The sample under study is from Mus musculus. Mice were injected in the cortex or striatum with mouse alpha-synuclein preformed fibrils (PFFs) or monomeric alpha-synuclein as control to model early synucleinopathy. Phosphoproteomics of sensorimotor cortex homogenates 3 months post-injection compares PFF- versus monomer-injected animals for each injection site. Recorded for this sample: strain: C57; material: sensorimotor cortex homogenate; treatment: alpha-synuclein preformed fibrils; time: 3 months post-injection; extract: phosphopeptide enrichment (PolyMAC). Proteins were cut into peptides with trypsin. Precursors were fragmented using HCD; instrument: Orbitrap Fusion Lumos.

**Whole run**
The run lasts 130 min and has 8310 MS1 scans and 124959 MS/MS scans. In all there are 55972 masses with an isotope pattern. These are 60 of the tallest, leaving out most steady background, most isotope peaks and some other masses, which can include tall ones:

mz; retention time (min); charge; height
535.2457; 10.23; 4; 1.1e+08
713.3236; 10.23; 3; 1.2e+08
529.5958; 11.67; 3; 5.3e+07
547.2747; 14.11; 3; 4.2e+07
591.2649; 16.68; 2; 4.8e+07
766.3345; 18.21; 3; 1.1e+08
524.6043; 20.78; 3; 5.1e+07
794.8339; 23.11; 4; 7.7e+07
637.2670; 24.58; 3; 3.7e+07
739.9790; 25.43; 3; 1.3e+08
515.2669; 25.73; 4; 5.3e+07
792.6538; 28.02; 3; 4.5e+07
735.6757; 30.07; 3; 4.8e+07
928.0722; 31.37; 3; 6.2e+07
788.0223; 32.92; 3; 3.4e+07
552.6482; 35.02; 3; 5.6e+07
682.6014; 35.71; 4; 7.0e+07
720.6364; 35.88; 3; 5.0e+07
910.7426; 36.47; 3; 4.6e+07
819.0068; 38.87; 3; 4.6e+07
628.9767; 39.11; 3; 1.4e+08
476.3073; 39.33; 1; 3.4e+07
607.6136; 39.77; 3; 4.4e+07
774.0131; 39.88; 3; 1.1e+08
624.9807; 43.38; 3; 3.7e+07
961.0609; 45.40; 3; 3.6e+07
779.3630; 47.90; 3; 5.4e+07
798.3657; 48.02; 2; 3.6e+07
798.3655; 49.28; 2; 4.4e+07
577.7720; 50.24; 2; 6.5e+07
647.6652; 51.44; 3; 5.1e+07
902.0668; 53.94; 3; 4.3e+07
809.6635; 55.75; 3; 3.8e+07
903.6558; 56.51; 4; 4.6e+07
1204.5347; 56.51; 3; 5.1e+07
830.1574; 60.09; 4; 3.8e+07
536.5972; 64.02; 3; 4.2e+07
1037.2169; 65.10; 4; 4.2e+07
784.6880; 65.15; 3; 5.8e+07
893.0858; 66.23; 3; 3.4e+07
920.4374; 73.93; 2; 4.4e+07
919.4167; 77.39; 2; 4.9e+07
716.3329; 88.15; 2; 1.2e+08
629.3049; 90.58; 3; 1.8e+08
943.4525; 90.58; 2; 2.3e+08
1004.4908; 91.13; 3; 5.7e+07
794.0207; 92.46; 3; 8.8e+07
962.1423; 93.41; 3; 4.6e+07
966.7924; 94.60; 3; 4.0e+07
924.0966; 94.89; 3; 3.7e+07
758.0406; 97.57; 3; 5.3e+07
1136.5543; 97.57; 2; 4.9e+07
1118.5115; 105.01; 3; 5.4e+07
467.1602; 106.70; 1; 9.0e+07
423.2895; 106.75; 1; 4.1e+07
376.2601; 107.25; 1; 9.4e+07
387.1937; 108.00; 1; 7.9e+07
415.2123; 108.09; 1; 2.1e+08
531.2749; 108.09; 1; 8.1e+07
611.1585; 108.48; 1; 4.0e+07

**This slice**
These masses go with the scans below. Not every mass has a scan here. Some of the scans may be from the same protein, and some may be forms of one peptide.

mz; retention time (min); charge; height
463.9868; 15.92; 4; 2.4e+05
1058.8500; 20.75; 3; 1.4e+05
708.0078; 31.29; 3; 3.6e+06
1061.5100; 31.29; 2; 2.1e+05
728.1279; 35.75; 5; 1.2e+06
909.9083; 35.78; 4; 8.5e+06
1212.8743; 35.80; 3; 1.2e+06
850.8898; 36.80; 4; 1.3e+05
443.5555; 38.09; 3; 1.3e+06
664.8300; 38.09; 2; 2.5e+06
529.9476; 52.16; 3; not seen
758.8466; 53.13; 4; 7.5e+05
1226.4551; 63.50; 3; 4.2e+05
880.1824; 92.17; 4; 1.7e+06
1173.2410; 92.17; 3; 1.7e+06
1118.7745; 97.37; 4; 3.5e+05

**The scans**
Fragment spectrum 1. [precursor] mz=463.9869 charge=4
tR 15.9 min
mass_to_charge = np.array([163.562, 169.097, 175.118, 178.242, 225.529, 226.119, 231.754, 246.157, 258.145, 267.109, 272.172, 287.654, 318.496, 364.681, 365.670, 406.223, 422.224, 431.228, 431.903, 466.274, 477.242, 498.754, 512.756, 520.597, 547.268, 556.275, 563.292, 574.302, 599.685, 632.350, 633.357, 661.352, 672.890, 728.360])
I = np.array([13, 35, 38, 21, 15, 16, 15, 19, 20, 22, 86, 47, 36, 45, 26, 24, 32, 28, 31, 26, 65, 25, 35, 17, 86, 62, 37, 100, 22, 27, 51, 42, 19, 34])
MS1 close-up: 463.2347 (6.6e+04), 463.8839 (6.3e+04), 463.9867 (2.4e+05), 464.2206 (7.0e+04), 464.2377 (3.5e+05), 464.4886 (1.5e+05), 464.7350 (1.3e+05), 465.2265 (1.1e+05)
Interpreted peaks: y4 477.242; y5 574.302; y5++ 287.654; y11++ 563.292; b2 267.109; b6 728.360; b6++ 364.681; b8+++ 318.496; b9++ 512.756; b10++ 556.275; y2-NH3 258.145; b10-H2O++ 547.268; int PA 169.097; int PQ 226.119
Peptide call: HEARPHPQASPAPAMQK
P(correct): 90%

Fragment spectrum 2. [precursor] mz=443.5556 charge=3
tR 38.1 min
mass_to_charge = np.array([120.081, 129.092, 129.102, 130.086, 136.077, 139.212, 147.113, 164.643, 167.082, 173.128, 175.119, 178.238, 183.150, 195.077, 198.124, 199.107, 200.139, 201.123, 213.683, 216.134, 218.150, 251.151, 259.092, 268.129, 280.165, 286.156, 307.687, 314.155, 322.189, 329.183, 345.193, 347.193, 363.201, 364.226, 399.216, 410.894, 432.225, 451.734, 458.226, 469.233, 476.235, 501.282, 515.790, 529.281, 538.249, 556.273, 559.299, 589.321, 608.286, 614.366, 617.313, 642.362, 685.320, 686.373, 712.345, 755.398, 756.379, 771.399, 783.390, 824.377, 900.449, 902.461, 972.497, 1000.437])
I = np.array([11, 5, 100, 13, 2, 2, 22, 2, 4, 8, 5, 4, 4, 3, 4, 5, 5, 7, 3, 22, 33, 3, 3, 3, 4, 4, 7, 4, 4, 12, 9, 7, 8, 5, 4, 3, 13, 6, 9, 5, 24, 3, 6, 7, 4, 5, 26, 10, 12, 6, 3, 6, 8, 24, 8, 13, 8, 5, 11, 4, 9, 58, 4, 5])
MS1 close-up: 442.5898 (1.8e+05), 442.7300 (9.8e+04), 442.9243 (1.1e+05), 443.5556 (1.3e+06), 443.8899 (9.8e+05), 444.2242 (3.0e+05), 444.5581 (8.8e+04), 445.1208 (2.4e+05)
Interpreted peaks: y1 147.113; y2 218.150; y3 347.193; y4 476.235; y5 589.321; y6 686.373; y8 1000.437; y10++ 608.286; b2 201.123; y1-H2O 129.102; y1-NH3 130.086; y2-H2O 200.139; y3-H2O 329.183; y4-H2O 458.226; y5-H2O++ 286.156; y7-H3PO4 755.398; y8-H3PO4 902.461; y8-H3PO4++ 451.734; y10-H3PO4++ 559.299; b6-H3PO4 642.362; a2 173.128; p-H3PO4+++ 410.894; int SK-H2O 198.124; int SK 216.134; int EE 259.092; int SKF-H2O 345.193; int SKF 363.201; F immonium 120.081
Peptide call: ISKFS(ph)PIEEAK
P(correct): 99%

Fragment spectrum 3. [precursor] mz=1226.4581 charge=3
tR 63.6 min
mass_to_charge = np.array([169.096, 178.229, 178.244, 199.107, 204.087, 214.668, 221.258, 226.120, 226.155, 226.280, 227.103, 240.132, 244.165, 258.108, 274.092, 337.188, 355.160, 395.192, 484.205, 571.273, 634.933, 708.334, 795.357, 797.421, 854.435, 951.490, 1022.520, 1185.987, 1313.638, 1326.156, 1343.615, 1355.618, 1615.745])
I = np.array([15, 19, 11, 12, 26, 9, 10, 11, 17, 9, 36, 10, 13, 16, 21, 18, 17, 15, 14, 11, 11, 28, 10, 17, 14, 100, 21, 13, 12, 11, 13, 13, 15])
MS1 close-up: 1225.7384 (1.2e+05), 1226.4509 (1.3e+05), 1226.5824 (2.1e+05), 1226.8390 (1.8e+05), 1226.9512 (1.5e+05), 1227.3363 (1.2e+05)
Interpreted peaks: none
Peptide call: no confident match

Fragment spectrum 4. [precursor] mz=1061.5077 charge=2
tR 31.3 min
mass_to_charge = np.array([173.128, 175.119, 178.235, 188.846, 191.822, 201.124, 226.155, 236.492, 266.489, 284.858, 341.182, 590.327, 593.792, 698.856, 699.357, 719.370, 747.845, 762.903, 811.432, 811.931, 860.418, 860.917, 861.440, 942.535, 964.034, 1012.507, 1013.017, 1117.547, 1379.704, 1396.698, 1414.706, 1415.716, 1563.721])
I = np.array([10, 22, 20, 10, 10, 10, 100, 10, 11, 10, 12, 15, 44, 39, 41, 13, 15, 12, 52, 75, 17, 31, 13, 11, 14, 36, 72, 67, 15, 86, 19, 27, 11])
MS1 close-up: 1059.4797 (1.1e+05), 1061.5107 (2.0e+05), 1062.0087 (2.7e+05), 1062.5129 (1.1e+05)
Interpreted peaks: y1 175.119; y5 590.327; y6 719.370; y10 1117.547; y13++ 747.845; y15++ 860.418; b2 201.124; y11-H3PO4++ 593.792; y13-H3PO4 1396.698; y13-H3PO4++ 698.856; y14-H3PO4++ 762.903; y15-H3PO4++ 811.432; a2 173.128; int PK 226.155; int DPK 341.182; y13-H3PO4++ isotope 699.357; y15-H3PO4++ isotope 811.931; y15++ isotope 860.917
Peptide call: SLSDPKPLS(ph)PTAEESAKER
P(correct): 99%

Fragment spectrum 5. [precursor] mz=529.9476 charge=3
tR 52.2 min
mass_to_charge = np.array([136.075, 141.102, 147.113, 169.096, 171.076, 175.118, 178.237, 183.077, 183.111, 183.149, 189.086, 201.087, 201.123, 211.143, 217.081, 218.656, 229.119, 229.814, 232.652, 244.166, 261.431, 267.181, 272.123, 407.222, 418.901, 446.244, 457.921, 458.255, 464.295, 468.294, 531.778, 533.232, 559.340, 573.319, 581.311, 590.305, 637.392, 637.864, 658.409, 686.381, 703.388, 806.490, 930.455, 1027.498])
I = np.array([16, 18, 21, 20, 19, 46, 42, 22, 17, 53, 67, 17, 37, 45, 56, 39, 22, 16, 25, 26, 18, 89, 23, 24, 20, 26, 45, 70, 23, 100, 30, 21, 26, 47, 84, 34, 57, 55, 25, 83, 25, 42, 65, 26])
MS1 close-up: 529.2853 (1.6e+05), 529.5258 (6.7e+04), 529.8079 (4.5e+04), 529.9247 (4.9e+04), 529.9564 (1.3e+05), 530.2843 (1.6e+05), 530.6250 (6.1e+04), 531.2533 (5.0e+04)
Interpreted peaks: y1 175.118; y4 468.294; y9++ 531.778; y10++ 581.311; y12++ 686.381; y12+++ 457.921; b2 217.081; y12-H3PO4++ 637.392; a2 189.086; y12+++ isotope 458.255
Peptide call: SEPLVSGIRT(ph)PPVR
P(correct): 45%
Could also be: SEPLVS(ph)GIRTPPVR (45%)

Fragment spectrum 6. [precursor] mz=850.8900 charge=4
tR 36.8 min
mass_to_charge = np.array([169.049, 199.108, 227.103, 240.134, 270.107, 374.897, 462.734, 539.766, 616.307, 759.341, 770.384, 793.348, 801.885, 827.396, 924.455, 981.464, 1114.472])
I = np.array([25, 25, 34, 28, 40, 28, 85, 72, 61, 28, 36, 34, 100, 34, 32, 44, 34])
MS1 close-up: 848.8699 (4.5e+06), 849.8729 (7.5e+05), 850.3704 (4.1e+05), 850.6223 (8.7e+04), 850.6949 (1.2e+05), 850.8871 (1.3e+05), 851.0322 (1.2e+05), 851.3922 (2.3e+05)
Interpreted peaks: y6 616.307; y8 770.384; y9 827.396; y10 924.455; y10++ 462.734; y11 981.464; y12++ 539.766
Peptide call: DSDMASHIQQPGGHGNPGPAPSPSPGPGPGPGASER
P(correct): 60%

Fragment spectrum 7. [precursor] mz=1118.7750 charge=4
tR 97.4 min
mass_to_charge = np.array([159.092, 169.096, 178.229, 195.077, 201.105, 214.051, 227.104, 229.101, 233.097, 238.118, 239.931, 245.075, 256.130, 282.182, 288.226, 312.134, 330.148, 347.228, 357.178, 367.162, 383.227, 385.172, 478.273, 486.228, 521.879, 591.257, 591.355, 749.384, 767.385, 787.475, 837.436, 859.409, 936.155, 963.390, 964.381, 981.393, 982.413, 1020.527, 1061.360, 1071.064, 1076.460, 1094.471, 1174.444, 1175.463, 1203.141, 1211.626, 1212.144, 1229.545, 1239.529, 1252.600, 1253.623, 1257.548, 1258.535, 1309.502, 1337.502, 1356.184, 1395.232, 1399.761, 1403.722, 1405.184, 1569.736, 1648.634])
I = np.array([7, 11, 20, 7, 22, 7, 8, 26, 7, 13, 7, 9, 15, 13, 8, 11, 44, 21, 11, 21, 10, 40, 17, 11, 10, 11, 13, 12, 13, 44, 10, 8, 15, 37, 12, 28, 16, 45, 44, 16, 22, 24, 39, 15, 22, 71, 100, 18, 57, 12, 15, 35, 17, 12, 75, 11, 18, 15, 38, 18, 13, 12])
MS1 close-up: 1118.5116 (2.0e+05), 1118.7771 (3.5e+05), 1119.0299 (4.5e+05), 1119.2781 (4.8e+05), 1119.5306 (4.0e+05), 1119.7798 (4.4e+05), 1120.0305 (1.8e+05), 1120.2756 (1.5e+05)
Interpreted peaks: y3 347.228; y4 478.273; y5 591.355; y7 787.475; y13 1399.761; y18++ 1020.527; y19++ 1071.064; y22++ 1211.626; y26++ 1403.722; y26+++ 936.155; b8 1061.360; b9 1174.444; b10 1337.502; y22-NH3++ 1203.141; y26-NH3++ 1395.232; b5-H3PO4 591.257; b8-H3PO4 963.390; b9-H3PO4 1076.460; b10-H3PO4 1239.529; b13-H2O 1648.634; a10 1309.502; int PA 169.096; int PM-CO 201.105; int EP 227.104; int PM 229.101; int MT 233.097; int TPG-H2O 238.118; int ED 245.075; int TPG 256.130; int PAL 282.182; int PMT 330.148; int TPGT 357.178; int PALT 383.227; int PGTE 385.172; W immonium 159.092
Peptide call: RSDS(ph)YQEDIYPMTPGTEPALTPDEWLGGINRDPVLMSLK
P(correct): 50%
Could also be: RS(ph)DSYQEDIYPMTPGTEPALTPDEWLGGINRDPVLMSLK (35%)

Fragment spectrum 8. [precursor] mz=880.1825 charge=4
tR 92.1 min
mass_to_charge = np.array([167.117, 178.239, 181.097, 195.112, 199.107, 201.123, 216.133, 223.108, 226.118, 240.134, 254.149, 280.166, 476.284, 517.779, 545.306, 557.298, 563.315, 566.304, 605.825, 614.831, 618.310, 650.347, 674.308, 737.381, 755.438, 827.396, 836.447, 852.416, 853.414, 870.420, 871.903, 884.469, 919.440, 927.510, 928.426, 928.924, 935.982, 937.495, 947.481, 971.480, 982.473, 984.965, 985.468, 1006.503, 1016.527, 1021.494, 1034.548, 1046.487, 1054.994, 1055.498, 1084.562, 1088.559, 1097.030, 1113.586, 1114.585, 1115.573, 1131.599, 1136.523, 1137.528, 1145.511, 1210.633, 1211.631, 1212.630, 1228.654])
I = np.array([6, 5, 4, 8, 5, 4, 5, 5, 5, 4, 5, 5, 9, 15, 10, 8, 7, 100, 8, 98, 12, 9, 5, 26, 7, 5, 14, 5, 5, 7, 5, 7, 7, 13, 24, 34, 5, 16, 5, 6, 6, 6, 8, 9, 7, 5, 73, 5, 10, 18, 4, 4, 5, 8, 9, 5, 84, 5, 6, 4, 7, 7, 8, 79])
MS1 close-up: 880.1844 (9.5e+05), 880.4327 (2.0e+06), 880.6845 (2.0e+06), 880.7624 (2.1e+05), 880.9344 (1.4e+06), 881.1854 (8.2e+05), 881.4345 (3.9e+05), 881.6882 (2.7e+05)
Interpreted peaks: y5 563.315; y6 650.347; y7 737.381; y8 836.447; y9 937.495; y10 1034.548; y10++ 517.779; y11 1131.599; y11++ 566.304; y12 1228.654; y12++ 614.831; b2 201.123; b4 476.284; b7 853.414; b8 982.473; b14++ 827.396; b16++ 928.426; b17++ 984.965; y10-H2O 1016.527; y11-H2O 1113.586; y11-NH3 1114.585; y11-H2O++ 557.298; y12-H2O 1210.633; y12-NH3 1211.631; y12-H2O++ 605.825; b5-H3PO4 545.306; b7-H3PO4 755.438; b10-H3PO4 1084.562; b17-H3PO4++ 935.982; b19-H2O++ 1054.994; b19-NH3++ 1055.498; b20-H2O++ 1136.523; int PP-CO 167.117; int PT-H2O 181.097; int PP 195.112; int PT 199.107; int SK 216.133; b16++ isotope 928.924; b17++ isotope 985.468; y12-NH3 isotope 1212.630
Peptide call: ISKFS(ph)PIEEAKDVESDLASYPPPTVSSSLTSR
P(correct): 95%

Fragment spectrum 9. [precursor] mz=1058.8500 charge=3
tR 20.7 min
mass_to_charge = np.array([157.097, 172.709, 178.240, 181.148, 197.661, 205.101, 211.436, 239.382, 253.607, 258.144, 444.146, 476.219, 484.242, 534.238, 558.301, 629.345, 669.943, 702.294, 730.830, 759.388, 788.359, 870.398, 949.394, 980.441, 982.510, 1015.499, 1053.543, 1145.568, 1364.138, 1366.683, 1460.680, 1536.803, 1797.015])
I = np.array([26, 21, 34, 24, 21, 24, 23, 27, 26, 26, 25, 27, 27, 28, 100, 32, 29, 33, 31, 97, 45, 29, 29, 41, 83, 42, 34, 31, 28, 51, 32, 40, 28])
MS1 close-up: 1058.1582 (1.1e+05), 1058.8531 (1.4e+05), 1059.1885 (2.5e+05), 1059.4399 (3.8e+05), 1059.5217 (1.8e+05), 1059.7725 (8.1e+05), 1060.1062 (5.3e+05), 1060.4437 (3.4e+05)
Interpreted peaks: y5 558.301; y6 629.345; y9 982.510; y10 1053.543; y13 1366.683; y15 1536.803; b7 870.398; b8-H2O 980.441
Peptide call: QTQQQQQQQQQQQGLGQQAPQQAPSQAR
P(correct): 90%

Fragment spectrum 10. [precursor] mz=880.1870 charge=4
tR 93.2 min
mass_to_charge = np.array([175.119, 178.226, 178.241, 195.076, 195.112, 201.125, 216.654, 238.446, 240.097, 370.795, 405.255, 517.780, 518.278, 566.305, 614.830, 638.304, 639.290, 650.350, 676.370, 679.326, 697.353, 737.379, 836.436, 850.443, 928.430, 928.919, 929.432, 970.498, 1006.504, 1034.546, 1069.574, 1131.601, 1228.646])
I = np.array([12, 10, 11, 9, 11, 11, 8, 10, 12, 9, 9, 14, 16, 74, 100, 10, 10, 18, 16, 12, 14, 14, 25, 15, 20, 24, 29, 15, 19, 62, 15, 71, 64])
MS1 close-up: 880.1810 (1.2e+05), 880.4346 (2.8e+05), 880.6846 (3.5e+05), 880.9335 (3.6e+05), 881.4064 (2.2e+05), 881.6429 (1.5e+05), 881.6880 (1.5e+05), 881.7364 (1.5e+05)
The same precursor as scan 8. Shared peaks include scan 8's y7, y8, y10, y10++, y11, y11++, y12 and y12++.
Interpreted peaks: y1 175.119; y6 650.350; y7 737.379; y8 836.436; y10 1034.546; y10++ 517.780; y11 1131.601; y11++ 566.305; y12 1228.646; y12++ 614.830; b2 201.125; b16++ 928.430; int PP 195.112; y10++ isotope 518.278
Peptide call: ISKFS(ph)PIEEAKDVESDLASYPPPTVSSSLTSR
P(correct): 80%
Could also be: IS(ph)KFSPIEEAKDVESDLASYPPPTVSSSLTSR (5%)

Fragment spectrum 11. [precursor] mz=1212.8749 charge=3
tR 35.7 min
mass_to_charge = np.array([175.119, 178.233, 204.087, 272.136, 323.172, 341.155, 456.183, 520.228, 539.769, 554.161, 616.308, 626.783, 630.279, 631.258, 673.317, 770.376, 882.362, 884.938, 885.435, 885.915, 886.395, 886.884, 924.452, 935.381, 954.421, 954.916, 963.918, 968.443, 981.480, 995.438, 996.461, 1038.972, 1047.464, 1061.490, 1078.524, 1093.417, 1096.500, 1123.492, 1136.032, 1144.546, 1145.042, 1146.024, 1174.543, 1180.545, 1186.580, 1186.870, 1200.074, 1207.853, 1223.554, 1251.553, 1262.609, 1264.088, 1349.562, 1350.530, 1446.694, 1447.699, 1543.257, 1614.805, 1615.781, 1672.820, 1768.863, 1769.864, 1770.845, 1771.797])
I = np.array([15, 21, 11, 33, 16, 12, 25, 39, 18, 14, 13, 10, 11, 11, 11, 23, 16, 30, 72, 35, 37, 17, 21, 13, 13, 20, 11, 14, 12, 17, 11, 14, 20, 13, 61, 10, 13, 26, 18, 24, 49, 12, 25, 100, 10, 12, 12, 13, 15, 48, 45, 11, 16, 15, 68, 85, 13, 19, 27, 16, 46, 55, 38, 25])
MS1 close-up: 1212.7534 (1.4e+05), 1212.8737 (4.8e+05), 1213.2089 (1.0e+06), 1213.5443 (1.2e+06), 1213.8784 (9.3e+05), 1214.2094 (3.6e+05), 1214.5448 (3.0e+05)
Interpreted peaks: y1 175.119; y6 616.308; y7 673.317; y8 770.376; y10 924.452; y11 981.480; y12 1078.524; y12++ 539.769; y14 1262.609; y16 1446.694; y18 1614.805; y20 1768.863; y20++ 884.938; y26++ 1144.546; b2 272.136; b4 554.161; b9 1093.417; y12-NH3 1061.490; y26-NH3++ 1136.032; y27-NH3++ 1200.074; y28-NH3++ 1264.088; b3-H3PO4 341.155; b4-H3PO4 456.183; b8-H3PO4 882.362; b9-H3PO4 995.438; b10-H3PO4 1123.492; b11-H3PO4 1251.553; int PGPA 323.172; int PGGHGN 520.228; y26++ isotope 1145.042; y16 isotope 1447.699; y20 isotope 1769.864
Peptide call: RDS(ph)DMASHIQQPGGHGNPGPAPSPSPGPGPGPGASER
P(correct): 95%

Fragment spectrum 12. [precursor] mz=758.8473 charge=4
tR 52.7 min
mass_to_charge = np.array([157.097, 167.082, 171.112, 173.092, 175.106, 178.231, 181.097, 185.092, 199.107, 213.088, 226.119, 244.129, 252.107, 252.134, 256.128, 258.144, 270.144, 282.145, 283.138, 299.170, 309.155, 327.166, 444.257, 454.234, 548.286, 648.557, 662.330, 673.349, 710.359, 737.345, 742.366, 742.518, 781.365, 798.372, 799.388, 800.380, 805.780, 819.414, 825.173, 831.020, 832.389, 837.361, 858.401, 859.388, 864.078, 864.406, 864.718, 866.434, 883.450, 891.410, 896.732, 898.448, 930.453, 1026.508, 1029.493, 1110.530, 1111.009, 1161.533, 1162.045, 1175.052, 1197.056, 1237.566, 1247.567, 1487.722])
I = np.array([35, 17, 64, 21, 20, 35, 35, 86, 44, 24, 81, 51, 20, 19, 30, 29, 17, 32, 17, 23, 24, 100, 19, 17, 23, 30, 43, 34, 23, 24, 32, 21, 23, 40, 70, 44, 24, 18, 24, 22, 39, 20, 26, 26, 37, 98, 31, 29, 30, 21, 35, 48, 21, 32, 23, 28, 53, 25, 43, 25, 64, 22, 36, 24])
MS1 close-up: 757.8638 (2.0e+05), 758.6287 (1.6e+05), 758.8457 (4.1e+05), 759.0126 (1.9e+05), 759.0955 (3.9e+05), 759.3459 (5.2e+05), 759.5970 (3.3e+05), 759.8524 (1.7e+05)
Interpreted peaks: y4 548.286; y5 662.330; y6 799.388; y7 898.448; y8 1026.508; y22+++ 896.732; b3 244.129; y2-NH3 258.144; b3-H2O 226.119; b4-H2O 327.166; int PTA-H2O 252.134; int PTA 270.144
Peptide call: AATTPTATYNSDRDNS(ph)FLQVHNC(cam)IQK
P(correct): 25%
Could also be: AATTPTATYNS(ph)DRDNSFLQVHNC(cam)IQK (20%); AATTPTATY(ph)NSDRDNSFLQVHNC(cam)IQK (20%); AATTPTAT(ph)YNSDRDNSFLQVHNC(cam)IQK (10%)

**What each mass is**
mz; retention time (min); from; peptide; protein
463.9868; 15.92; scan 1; HEARPHPQASPAPAMQK; Bsn
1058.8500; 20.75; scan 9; QTQQQQQQQQQQQGLGQQAPQQAPSQAR; Bsn
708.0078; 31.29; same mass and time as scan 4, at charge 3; SLSDPKPLS(ph)PTAEESAKER; Bsn
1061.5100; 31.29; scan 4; SLSDPKPLS(ph)PTAEESAKER; Bsn
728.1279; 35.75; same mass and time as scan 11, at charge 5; RDS(ph)DMASHIQQPGGHGNPGPAPSPSPGPGPGPGASER; Slc7a10
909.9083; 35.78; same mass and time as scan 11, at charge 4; RDS(ph)DMASHIQQPGGHGNPGPAPSPSPGPGPGPGASER; Slc7a10
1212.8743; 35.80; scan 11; RDS(ph)DMASHIQQPGGHGNPGPAPSPSPGPGPGPGASER; Slc7a10
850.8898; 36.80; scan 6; DSDMASHIQQPGGHGNPGPAPSPSPGPGPGPGASER (uncertain); Slc7a10, if the peptide is right
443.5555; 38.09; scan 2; ISKFS(ph)PIEEAK; Bsn
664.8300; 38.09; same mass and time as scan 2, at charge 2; ISKFS(ph)PIEEAK; Bsn
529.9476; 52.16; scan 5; SEPLVSGIRT(ph)PPVR (site uncertain); Phactr3
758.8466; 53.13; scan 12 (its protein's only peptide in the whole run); AATTPTATYNSDRDNS(ph)FLQVHNC(cam)IQK (only a guess); Cacng2, if the peptide is right (rests on one peptide)
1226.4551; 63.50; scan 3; unlabelled; -
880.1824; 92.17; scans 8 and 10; ISKFS(ph)PIEEAKDVESDLASYPPPTVSSSLTSR; Bsn
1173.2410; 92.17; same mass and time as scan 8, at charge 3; ISKFS(ph)PIEEAKDVESDLASYPPPTVSSSLTSR; Bsn
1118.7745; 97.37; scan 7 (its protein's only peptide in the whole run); RSDS(ph)YQEDIYPMTPGTEPALTPDEWLGGINRDPVLMSLK (site uncertain); Coro2b (rests on one peptide)

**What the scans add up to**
- Scans 1, 2, 4, 8, 9 and 10: 5 peptides of Protein bassoon (Bsn, O88737). These scans cover residues 2858-2876, 3378-3409, 3686-3702 and 3786-3813 of its 3942 residues.